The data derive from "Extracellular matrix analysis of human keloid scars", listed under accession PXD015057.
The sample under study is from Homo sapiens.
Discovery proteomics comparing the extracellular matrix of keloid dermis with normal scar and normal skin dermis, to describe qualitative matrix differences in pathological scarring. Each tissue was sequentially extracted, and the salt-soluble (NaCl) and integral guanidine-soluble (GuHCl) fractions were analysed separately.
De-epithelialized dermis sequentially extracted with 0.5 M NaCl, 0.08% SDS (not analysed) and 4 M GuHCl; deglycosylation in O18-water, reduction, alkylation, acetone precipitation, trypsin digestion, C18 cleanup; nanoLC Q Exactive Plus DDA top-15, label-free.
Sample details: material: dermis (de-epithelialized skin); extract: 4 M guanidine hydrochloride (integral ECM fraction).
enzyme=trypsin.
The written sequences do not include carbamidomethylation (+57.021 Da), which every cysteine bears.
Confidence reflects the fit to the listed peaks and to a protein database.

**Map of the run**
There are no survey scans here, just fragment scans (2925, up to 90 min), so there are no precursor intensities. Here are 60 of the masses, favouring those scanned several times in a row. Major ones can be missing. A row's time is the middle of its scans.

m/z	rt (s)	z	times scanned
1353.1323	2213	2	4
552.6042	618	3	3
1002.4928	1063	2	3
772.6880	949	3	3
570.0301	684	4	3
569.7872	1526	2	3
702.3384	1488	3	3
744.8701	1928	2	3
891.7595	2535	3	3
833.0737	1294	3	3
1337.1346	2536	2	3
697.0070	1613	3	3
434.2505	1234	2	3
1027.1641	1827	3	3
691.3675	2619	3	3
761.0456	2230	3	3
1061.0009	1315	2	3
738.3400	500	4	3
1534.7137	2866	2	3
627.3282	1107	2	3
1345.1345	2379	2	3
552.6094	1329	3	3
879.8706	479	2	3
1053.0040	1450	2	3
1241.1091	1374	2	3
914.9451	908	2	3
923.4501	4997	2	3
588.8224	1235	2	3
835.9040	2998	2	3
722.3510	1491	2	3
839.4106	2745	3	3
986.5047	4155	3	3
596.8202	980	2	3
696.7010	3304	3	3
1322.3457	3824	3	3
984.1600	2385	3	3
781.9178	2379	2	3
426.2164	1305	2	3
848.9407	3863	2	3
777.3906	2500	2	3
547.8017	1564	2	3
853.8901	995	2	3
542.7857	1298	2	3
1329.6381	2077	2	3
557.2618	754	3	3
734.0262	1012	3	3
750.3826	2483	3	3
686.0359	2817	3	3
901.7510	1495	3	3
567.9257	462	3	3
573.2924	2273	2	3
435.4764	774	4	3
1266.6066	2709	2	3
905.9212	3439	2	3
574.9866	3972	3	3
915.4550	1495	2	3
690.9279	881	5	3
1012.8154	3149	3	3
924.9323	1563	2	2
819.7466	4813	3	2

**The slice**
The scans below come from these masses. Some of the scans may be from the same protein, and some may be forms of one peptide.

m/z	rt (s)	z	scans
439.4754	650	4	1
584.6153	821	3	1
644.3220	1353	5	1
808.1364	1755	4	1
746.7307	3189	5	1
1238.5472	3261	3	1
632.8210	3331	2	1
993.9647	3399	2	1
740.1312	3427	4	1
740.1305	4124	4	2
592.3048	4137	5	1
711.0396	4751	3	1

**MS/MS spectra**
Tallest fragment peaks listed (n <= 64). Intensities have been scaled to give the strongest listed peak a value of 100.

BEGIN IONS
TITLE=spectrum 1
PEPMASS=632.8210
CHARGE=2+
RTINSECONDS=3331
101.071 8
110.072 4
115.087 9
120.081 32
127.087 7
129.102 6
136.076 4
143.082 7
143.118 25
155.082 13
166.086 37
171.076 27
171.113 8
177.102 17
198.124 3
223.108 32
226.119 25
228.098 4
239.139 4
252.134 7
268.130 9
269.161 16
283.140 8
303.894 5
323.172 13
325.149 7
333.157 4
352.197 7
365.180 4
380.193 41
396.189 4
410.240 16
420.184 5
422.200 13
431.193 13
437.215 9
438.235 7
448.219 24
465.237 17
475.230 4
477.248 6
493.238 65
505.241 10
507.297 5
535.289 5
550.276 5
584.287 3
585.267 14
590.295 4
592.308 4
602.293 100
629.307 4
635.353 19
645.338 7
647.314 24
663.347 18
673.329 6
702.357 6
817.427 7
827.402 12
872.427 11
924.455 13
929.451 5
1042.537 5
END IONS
Putative peptide: GLP[Oxidation]GPPGPQGESR (0.40); or another sequence or form (0.60)
From: Collagen alpha-1(XII) chain (COL12A1, Q99715), if the peptide is right
Fragment annotation: 448.22: y4 | 673.33: y6 | 827.40: y8 | 924.46: y9 | 171.11: b2 | 438.24: b5 | 535.29: b6 | 592.31: b7 | 817.43: b9 | 431.19: y4-NH3 | 323.17: b4-H2O | 143.12: a2 | 410.24: a5 | 507.30: a6 | 101.07: imm(Q)

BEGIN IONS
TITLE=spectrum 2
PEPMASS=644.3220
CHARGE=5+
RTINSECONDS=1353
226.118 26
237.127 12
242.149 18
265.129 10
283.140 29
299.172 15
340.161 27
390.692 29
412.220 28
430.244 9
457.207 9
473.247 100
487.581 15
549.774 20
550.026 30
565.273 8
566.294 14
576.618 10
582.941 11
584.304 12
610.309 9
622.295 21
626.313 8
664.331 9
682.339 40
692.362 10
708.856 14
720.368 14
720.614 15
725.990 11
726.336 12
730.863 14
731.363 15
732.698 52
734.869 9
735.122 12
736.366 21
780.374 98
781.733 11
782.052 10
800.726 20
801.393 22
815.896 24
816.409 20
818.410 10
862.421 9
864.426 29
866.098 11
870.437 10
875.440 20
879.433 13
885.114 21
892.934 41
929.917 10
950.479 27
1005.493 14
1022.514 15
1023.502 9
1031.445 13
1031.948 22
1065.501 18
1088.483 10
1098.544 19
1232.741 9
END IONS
Putative peptide: GPQGPQGPVGFP[Oxidation]GP[Oxidation]KGPP[Oxidation]GPP[Oxidation]GKDGLP[Oxidation]GHP[Oxidation]GQR (0.70); or another sequence or form (0.30)
From: Collagen alpha-1(XI) chain (COL11A1, P12107), if the peptide is right
Fragment annotation: 473.25: y4 | 237.13: y4^2 | 610.31: y5 | 780.37: y7 | 390.69: y7^2 | 950.48: y9 | 1065.50: y10 | 682.34: y13^2 | 730.86: y14^2 | 487.58: y14^3 | 815.90: y16^2 | 864.43: y17^2 | 576.62: y17^3 | 892.93: y18^2 | 1098.54: y22^2 | 732.70: y22^3 | 781.73: y23^3 | 800.73: y24^3 | 866.10: y26^3 | 885.11: y27^3 | 283.14: b3 | 340.16: b4 | 565.27: b6 | 622.30: b7 | 818.41: b9 | 875.44: b10 | 1022.51: b11 | 879.43: b19^2 | 265.13: b3-H2O | 801.39: b9-NH3 | 1005.49: b11-NH3 | 708.86: b15-NH3^2 | 870.44: b19-H2O^2 | 226.12: int. PQ | 242.15: int. P[Oxidation]K | 299.17: int. GP[Oxidation]K | 412.22: int. P[Oxidation]GP[Oxidation]K | 566.29: int. P[Oxidation]GP[Oxidation]KGP | 584.30: int. P[Oxidation]GKDGL | 731.36: y14^2 13C

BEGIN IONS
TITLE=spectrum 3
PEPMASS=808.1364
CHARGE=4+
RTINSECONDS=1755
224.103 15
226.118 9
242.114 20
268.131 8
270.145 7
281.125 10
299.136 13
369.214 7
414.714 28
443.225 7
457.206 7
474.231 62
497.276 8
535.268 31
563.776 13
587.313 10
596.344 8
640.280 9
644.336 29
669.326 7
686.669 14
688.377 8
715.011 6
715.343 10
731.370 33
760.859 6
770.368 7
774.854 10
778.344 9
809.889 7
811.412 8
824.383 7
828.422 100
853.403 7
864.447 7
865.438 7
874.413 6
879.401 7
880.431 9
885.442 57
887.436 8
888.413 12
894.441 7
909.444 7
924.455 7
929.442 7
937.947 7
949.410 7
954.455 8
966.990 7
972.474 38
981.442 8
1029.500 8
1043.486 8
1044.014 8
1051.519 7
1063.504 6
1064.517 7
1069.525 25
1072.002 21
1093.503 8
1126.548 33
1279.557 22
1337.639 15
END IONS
Putative peptide: GPSGPP[Oxidation]GP[Oxidation]DGNKGEP[Oxidation]GVVGAVGTAGPSGPSGLP[Oxidation]GER (0.15); or GPSGP[Oxidation]P[Oxidation]GPDGNKGEP[Oxidation]GVVGAVGTAGPSGPSGLP[Oxidation]GER (0.15); or another sequence or form (0.70)
From: Collagen alpha-2(I) chain (COL1A2, P08123), if the peptide is right
Fragment annotation (first sequence): 474.23: y4 | 587.31: y5 | 644.34: y6 | 731.37: y7 | 828.42: y8 | 414.71: y8^2 | 885.44: y9 | 443.23: y9^2 | 972.47: y10 | 1069.53: y11 | 535.27: y11^2 | 1126.55: y12 | 563.78: y12^2 | 242.11: b3 | 299.14: b4 | 1279.56: b14 | 640.28: b14^2 | 774.85: b17^2 | 824.38: b18^2 | 888.41: b20^2 | 937.95: b21^2 | 457.21: y4-NH3 | 1051.52: y11-H2O | 1337.64: y15-H2O | 669.33: y15-H2O^2 | 966.99: y22-H2O^2 | 224.10: b3-H2O | 281.13: b4-H2O | 879.40: b20-H2O^2 | 929.44: b21-NH3^2 | 1043.49: b24-H2O^2 | 1072.00: b25-H2O^2 | 226.12: int. AGP | 268.13: int. GPP[Oxidation] | 270.15: int. P[Oxidation]GV | 369.21: int. P[Oxidation]GVV

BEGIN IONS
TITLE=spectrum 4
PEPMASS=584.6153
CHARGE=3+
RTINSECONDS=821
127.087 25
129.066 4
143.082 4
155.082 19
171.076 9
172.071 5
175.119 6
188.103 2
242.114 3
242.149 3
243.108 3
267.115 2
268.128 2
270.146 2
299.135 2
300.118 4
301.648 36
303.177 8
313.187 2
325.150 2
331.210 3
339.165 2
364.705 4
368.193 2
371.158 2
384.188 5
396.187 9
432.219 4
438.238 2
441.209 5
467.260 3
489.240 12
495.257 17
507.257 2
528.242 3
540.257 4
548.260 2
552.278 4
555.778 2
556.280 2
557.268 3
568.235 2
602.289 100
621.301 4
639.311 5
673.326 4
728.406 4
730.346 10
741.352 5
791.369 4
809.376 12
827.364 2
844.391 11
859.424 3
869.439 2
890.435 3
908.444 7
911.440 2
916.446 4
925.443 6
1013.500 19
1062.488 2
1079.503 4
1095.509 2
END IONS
Putative peptide: GPP[Oxidation]GAVGSP[Oxidation]GVNGAP[Oxidation]GEAGR (0.70); or another sequence or form (0.30)
From: Collagen alpha-2(I) chain (COL1A2, P08123), if the peptide is right
Fragment annotation: 175.12: y1 | 303.18: y3 | 432.22: y4 | 489.24: y5 | 602.29: y6 | 301.65: y6^2 | 673.33: y7 | 730.35: y8 | 844.39: y9 | 557.27: y12^2 | 155.08: b2 | 268.13: b3 | 325.15: b4 | 396.19: b5 | 495.26: b6 | 552.28: b7 | 639.31: b8 | 809.38: b10 | 908.44: b11 | 1079.50: b13 | 827.36: y9-NH3 | 925.44: y10-H2O | 1095.51: y12-H2O | 548.26: y12-H2O^2 | 621.30: b8-H2O | 791.37: b10-H2O | 890.44: b11-H2O | 1062.49: b13-NH3 | 127.09: a2 | 368.19: a5 | 467.26: a6 | 129.07: int. GA | 143.08: int. P[Oxidation]G-CO | 171.08: int. P[Oxidation]G | 172.07: int. NG | 242.11: int. P[Oxidation]GA | 243.11: int. NGA | 270.15: int. P[Oxidation]GV | 299.14: int. GAP[Oxidation]G | 300.12: int. P[Oxidation]GE | 339.17: int. PP[Oxidation]GA | 371.16: int. AP[Oxidation]GE | 384.19: int. P[Oxidation]GVN | 441.21: int. P[Oxidation]GVNG

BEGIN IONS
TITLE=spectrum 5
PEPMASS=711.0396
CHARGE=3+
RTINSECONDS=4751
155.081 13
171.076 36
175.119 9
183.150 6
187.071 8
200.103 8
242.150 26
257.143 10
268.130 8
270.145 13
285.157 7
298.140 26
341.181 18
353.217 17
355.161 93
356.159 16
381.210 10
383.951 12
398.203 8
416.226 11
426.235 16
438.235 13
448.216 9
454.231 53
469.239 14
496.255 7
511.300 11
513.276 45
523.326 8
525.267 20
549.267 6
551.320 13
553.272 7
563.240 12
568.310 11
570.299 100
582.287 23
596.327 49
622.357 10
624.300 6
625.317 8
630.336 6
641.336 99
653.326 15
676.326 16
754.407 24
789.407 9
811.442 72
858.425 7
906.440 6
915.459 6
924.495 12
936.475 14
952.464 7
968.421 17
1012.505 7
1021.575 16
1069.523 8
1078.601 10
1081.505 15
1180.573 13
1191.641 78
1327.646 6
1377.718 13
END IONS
Putative peptide: none found

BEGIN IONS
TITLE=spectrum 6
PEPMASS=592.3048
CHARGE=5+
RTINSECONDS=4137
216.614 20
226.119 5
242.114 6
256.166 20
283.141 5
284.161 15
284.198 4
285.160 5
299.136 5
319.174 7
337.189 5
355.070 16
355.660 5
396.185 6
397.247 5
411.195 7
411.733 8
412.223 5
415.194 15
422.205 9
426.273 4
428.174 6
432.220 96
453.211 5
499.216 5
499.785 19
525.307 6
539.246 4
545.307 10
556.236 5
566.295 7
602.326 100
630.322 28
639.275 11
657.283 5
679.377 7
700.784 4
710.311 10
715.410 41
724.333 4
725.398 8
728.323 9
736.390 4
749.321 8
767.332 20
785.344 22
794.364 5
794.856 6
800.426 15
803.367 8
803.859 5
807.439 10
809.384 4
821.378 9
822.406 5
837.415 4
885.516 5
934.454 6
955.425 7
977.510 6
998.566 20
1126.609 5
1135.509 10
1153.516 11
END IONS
Putative peptide: GPSGEAGTAGPP[Oxidation]GTP[Oxidation]GPQGLLGAP[Oxidation]GILGLP[Oxidation]GSR (0.65); or another sequence or form (0.35)
From: Collagen alpha-2(I) chain (COL1A2, P08123), if the peptide is right
Fragment annotation: 319.17: y3 | 432.22: y4 | 216.61: y4^2 | 545.31: y5 | 602.33: y6 | 715.41: y7 | 885.52: y9 | 998.57: y10 | 499.79: y10^2 | 242.11: b3 | 299.14: b4 | 428.17: b5 | 499.22: b6 | 556.24: b7 | 657.28: b8 | 728.32: b9 | 785.34: b10 | 1153.52: b14 | 415.19: y4-NH3 | 639.28: b8-H2O | 710.31: b9-H2O | 767.33: b10-H2O | 1135.51: b14-H2O | 226.12: int. PQ | 283.14: int. GPQ | 284.16: int. P[Oxidation]GI | 284.20: int. GLL | 397.25: int. P[Oxidation]GIL | 453.21: int. P[Oxidation]GPQG | 539.25: int. PP[Oxidation]GTP[Oxidation]G | 566.30: int. P[Oxidation]GPQGL

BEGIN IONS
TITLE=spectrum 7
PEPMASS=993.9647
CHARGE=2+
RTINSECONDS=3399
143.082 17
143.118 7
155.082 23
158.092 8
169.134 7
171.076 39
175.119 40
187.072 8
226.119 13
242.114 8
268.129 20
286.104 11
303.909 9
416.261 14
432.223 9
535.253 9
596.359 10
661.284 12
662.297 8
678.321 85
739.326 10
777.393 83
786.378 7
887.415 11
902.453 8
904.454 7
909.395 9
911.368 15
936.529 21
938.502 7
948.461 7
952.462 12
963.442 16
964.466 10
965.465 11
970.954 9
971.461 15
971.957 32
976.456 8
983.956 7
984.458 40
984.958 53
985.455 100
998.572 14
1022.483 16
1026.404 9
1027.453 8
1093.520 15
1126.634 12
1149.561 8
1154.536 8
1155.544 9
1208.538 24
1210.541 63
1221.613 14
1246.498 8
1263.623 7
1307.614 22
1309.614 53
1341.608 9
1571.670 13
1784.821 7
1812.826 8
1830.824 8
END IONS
Putative peptide: AGMKTASGDYIDSSWELR (0.60); or another sequence or form (0.40)
From: Fermitin family homolog 3 (FERMT3, Q86UX7), if the peptide is right
Fragment annotation: 175.12: y1 | 777.39: y6 | 1210.54: b12 | 1812.83: b17 | 158.09: y1-NH3 | 662.30: y11-NH3^2 | 1784.82: a17 | 984.96: precursor-H2O^2 | 985.46: precursor-NH3^2

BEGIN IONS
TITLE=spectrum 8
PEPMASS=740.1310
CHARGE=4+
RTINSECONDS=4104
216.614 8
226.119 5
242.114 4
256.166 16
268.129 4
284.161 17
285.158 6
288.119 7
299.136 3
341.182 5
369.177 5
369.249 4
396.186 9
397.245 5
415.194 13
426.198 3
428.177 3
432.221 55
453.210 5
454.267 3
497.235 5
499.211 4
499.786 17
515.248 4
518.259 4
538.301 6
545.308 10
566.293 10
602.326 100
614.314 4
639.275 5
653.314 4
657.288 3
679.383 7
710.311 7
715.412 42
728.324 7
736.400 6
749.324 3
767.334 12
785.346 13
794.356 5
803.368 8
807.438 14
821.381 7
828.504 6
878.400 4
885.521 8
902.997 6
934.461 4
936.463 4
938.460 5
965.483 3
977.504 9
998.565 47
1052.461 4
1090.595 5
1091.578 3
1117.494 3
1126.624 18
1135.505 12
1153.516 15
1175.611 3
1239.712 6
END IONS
Putative peptide: GPSGEAGTAGPP[Oxidation]GTP[Oxidation]GPQGLLGAP[Oxidation]GILGLP[Oxidation]GSR (0.65); or another sequence or form (0.35)
From: Collagen alpha-2(I) chain (COL1A2, P08123), if the peptide is right
Fragment annotation: 432.22: y4 | 216.61: y4^2 | 545.31: y5 | 602.33: y6 | 715.41: y7 | 828.50: y8 | 885.52: y9 | 998.57: y10 | 499.79: y10^2 | 1126.62: y12 | 1239.71: y13 | 903.00: y19^2 | 242.11: b3 | 299.14: b4 | 428.18: b5 | 499.21: b6 | 657.29: b8 | 728.32: b9 | 785.35: b10 | 1052.46: b13 | 1153.52: b14 | 415.19: y4-NH3 | 639.28: b8-H2O | 710.31: b9-H2O | 767.33: b10-H2O | 1135.51: b14-H2O | 226.12: int. PQ | 268.13: int. GPP[Oxidation] | 284.16: int. P[Oxidation]GI | 341.18: int. GLP[Oxidation]G | 369.18: int. PP[Oxidation]GT | 396.19: int. P[Oxidation]GPQ | 397.25: int. P[Oxidation]GIL | 453.21: int. P[Oxidation]GPQG | 454.27: int. P[Oxidation]GILG | 566.29: int. P[Oxidation]GPQGL

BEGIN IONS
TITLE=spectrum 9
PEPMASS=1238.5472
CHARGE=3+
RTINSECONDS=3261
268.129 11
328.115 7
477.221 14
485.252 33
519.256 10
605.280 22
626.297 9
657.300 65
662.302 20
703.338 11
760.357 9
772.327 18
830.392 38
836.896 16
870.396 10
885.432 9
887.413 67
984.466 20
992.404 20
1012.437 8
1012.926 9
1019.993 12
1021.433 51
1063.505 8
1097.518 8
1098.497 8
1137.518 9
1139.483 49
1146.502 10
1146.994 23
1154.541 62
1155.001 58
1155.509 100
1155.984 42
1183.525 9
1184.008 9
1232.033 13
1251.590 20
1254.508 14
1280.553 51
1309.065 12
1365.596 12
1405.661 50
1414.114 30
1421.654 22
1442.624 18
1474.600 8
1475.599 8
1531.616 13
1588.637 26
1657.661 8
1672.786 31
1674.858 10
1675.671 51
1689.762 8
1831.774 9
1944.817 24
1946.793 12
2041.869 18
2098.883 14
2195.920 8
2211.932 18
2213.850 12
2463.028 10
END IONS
Putative peptide: GPQGHQGPAGPP[Oxidation]GPPGPP[Oxidation]GPP[Oxidation]GVSGGGYDFGYDGDFYR (0.70); or another sequence or form (0.30)
From: Collagen alpha-2(I) chain (COL1A2, P08123), if the peptide is right
Fragment annotation: 485.25: y3 | 657.30: y5 | 772.33: y6 | 992.40: y8 | 1139.48: y9 | 1254.51: y10 | 1474.60: y12 | 1531.62: y13 | 1588.64: y14 | 1675.67: y15 | 1831.77: y17 | 1944.82: y18 | 2041.87: y19 | 1021.43: y19^2 | 2098.88: y20 | 2211.93: y21 | 1155.00: y22^2 | 1232.03: y24^2 | 1280.55: y25^2 | 1309.07: y26^2 | 1365.60: y27^2 | 1414.11: y28^2 | 1442.62: y29^2 | 477.22: b5 | 605.28: b6 | 662.30: b7 | 830.39: b9 | 887.41: b10 | 984.47: b11 | 1097.52: b12 | 1154.54: b13 | 1251.59: b14 | 626.30: b14^2 | 1405.66: b16 | 703.34: b16^2 | 1672.79: b19 | 836.90: b19^2 | 885.43: b20^2 | 1019.99: b23^2 | 1063.51: b24^2 | 1657.66: y15-H2O | 1012.44: y19-H2O^2 | 1012.93: y19-NH3^2 | 1137.52: b13-NH3 | 268.13: int. GPP[Oxidation] | 519.26: int. PP[Oxidation]GPPG | 1155.51: y22^2 13C | 1475.60: y12 13C

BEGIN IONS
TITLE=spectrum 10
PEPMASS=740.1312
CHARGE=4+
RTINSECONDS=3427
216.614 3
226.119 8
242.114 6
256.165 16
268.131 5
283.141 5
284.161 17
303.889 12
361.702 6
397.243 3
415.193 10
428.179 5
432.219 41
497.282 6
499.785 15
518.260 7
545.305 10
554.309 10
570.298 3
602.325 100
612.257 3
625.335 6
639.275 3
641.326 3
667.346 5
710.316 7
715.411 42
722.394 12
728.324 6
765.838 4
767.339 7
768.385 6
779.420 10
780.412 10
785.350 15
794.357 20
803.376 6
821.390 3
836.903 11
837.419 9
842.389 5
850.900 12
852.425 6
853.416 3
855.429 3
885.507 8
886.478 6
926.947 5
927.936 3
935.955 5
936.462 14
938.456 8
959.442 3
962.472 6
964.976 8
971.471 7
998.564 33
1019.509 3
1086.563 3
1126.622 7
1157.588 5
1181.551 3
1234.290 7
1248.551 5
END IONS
Putative peptide: GPSGEAGTAGPP[Oxidation]GTP[Oxidation]GPQGLLGAP[Oxidation]GILGLP[Oxidation]GSR (0.30); or another sequence or form (0.70)
From: Collagen alpha-2(I) chain (COL1A2, P08123), if the peptide is right
Fragment annotation: 432.22: y4 | 216.61: y4^2 | 545.31: y5 | 602.33: y6 | 715.41: y7 | 998.56: y10 | 499.79: y10^2 | 1126.62: y12 | 242.11: b3 | 428.18: b5 | 728.32: b9 | 785.35: b10 | 415.19: y4-NH3 | 639.28: b8-H2O | 710.32: b9-H2O | 767.34: b10-H2O | 1248.55: b15-H2O | 226.12: int. PQ | 268.13: int. GPP[Oxidation] | 283.14: int. GPQ | 284.16: int. P[Oxidation]GI | 397.24: int. P[Oxidation]GIL

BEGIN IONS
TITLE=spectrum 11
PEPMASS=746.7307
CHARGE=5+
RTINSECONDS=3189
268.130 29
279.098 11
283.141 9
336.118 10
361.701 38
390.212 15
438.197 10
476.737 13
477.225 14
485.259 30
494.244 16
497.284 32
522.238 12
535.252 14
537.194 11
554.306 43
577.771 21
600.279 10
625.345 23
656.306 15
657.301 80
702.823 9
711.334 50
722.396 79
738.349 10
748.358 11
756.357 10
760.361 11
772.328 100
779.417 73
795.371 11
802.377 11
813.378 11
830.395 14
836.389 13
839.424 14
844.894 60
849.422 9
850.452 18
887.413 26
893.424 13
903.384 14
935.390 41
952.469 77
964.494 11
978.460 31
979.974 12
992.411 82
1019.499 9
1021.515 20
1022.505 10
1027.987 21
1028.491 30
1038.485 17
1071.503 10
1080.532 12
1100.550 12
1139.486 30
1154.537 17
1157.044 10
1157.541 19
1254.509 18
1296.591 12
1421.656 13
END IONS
Putative peptide: GPQGHQGPAGPP[Oxidation]GPP[Oxidation]GPP[Oxidation]GPP[Oxidation]GVSGGGYDFGYDGDFYR (0.60); or another sequence or form (0.40)
From: Collagen alpha-2(I) chain (COL1A2, P08123), if the peptide is right
Fragment annotation: 485.26: y3 | 600.28: y4 | 657.30: y5 | 772.33: y6 | 935.39: y7 | 992.41: y8 | 1139.49: y9 | 1254.51: y10 | 283.14: b3 | 477.23: b5 | 830.40: b9 | 887.41: b10 | 1154.54: b13 | 577.77: b13^2 | 1421.66: b16 | 711.33: b16^2 | 844.89: b19^2 | 893.42: b20^2 | 978.46: b22^2 | 1027.99: b23^2 | 1071.50: b24^2 | 1157.04: b27^2 | 702.82: b16-NH3^2 | 836.39: b19-NH3^2 | 268.13: int. GPP[Oxidation] | 279.10: int. YD | 336.12: int. GYD | 438.20: int. P[Oxidation]GPP[Oxidation]G | 535.25: int. PP[Oxidation]GPP[Oxidation]G | 1028.49: b23^2 13C | 1157.54: b27^2 13C

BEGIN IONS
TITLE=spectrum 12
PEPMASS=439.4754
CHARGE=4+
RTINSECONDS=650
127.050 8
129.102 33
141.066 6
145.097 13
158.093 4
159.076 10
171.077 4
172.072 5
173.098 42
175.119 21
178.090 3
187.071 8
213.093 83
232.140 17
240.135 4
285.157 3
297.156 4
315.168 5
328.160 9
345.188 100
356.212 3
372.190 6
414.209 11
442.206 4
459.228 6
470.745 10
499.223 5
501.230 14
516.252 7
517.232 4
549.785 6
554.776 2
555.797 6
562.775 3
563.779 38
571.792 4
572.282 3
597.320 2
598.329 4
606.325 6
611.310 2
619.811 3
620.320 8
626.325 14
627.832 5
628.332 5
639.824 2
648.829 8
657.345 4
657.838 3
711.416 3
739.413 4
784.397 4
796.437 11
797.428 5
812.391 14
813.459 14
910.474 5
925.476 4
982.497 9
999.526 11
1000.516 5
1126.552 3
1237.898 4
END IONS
Putative peptide: GEKGEP[Oxidation]GLRGEIGNP[Oxidation]GR (0.75); or another sequence or form (0.25)
From: Collagen alpha-2(I) chain (COL1A2, P08123), if the peptide is right
Fragment annotation: 175.12: y1 | 232.14: y2 | 345.19: y3 | 173.10: y3^2 | 459.23: y4 | 516.25: y5 | 627.83: y12^2 | 187.07: b2 | 315.17: b3 | 372.19: b4 | 501.23: b5 | 470.75: b9^2 | 1126.55: b11 | 563.78: b11^2 | 620.32: b12^2 | 648.83: b13^2 | 158.09: y1-NH3 | 328.16: y3-NH3 | 442.21: y4-NH3 | 499.22: y5-NH3 | 297.16: b3-H2O | 554.78: b11-H2O^2 | 611.31: b12-H2O^2 | 639.82: b13-H2O^2 | 159.08: a2 | 171.08: int. P[Oxidation]G | 172.07: int. GN | 285.16: int. IGN | 626.33: int. P[Oxidation]GLRGE | 628.33: y12^2 13C

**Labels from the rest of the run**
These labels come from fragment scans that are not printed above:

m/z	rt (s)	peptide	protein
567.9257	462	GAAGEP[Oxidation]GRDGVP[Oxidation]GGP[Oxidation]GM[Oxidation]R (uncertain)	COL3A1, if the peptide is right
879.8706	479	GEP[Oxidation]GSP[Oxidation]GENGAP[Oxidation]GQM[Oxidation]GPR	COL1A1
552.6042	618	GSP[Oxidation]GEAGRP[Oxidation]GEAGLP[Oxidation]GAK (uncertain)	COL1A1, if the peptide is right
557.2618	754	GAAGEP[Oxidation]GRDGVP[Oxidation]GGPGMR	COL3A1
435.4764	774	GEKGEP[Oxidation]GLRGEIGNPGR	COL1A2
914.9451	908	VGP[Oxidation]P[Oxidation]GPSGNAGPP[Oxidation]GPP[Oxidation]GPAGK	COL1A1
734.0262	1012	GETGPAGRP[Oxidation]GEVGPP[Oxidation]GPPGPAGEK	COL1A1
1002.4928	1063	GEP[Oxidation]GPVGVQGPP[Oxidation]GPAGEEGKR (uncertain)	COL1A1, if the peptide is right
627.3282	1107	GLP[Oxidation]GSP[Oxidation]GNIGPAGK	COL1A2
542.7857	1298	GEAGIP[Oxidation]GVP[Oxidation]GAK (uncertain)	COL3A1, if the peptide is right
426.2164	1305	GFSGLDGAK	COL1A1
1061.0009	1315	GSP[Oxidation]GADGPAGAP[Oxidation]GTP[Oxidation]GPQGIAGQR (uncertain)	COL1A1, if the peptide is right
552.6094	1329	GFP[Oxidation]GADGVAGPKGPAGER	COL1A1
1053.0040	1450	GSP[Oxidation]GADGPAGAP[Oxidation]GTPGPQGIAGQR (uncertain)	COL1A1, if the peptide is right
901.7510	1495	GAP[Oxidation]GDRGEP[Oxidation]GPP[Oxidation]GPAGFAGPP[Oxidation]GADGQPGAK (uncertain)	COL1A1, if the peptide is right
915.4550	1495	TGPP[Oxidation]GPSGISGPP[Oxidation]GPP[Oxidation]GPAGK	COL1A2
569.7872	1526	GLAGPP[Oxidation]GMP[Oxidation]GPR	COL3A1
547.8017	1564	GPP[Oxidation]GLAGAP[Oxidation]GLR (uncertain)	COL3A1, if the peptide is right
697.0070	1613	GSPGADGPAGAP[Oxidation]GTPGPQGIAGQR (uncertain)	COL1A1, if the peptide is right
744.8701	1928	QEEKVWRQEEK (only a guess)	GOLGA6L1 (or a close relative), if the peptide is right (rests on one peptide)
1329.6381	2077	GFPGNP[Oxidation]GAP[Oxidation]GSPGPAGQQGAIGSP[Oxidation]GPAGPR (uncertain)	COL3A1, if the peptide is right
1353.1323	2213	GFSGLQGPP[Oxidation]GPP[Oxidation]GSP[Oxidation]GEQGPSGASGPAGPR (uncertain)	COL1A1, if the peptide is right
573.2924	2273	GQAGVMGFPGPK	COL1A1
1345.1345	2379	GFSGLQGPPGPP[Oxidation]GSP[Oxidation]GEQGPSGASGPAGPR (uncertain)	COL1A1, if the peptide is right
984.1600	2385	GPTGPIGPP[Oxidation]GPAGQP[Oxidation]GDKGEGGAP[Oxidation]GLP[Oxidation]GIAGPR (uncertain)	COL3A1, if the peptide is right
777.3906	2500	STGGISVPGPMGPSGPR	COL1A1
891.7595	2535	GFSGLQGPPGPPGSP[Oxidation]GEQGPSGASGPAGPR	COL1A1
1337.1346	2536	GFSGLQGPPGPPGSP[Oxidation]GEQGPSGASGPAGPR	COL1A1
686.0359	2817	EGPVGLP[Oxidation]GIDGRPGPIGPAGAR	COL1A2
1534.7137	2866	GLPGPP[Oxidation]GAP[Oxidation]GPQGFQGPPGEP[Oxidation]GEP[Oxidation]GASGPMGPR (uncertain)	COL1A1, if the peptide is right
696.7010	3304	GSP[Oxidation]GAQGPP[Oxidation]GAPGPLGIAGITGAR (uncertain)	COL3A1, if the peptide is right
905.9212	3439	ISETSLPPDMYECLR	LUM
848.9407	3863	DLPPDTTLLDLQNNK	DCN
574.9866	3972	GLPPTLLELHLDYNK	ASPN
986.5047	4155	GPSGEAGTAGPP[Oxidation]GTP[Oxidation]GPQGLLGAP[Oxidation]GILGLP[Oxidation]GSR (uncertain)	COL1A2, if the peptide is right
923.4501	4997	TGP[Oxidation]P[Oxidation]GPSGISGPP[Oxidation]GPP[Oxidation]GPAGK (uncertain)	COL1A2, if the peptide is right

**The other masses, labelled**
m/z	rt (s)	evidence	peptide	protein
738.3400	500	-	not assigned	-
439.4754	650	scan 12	GEKGEP[Oxidation]GLRGEIGNP[Oxidation]GR (uncertain)	COL1A2, if the peptide is right
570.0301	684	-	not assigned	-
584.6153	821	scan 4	GPP[Oxidation]GAVGSP[Oxidation]GVNGAP[Oxidation]GEAGR (uncertain)	COL1A2, if the peptide is right
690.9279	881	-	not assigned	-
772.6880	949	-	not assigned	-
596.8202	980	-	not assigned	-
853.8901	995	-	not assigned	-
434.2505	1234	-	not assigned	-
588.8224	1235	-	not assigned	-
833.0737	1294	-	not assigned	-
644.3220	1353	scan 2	GPQGPQGPVGFP[Oxidation]GP[Oxidation]KGPP[Oxidation]GPP[Oxidation]GKDGLP[Oxidation]GHP[Oxidation]GQR (uncertain)	COL11A1, if the peptide is right
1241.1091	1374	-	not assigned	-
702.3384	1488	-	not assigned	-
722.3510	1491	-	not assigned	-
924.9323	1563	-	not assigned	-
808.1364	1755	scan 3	GPSGPP[Oxidation]GP[Oxidation]DGNKGEP[Oxidation]GVVGAVGTAGPSGPSGLP[Oxidation]GER (only a guess)	COL1A2, if the peptide is right
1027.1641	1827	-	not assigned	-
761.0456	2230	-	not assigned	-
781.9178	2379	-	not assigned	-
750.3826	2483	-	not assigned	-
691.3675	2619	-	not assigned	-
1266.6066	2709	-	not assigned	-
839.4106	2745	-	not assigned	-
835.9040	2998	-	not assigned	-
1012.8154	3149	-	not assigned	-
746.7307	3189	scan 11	GPQGHQGPAGPP[Oxidation]GPP[Oxidation]GPP[Oxidation]GPP[Oxidation]GVSGGGYDFGYDGDFYR (uncertain)	COL1A2, if the peptide is right
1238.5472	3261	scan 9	GPQGHQGPAGPP[Oxidation]GPPGPP[Oxidation]GPP[Oxidation]GVSGGGYDFGYDGDFYR (uncertain)	COL1A2, if the peptide is right
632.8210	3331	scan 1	GLP[Oxidation]GPPGPQGESR (only a guess)	COL12A1, if the peptide is right
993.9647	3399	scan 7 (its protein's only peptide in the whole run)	AGMKTASGDYIDSSWELR (uncertain)	FERMT3, if the peptide is right (rests on one peptide)
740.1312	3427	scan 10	GPSGEAGTAGPP[Oxidation]GTP[Oxidation]GPQGLLGAP[Oxidation]GILGLP[Oxidation]GSR (only a guess)	COL1A2, if the peptide is right
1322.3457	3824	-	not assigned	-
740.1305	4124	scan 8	GPSGEAGTAGPP[Oxidation]GTP[Oxidation]GPQGLLGAP[Oxidation]GILGLP[Oxidation]GSR (uncertain)	COL1A2, if the peptide is right
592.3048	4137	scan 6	GPSGEAGTAGPP[Oxidation]GTP[Oxidation]GPQGLLGAP[Oxidation]GILGLP[Oxidation]GSR (uncertain)	COL1A2, if the peptide is right
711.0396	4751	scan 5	not assigned	-
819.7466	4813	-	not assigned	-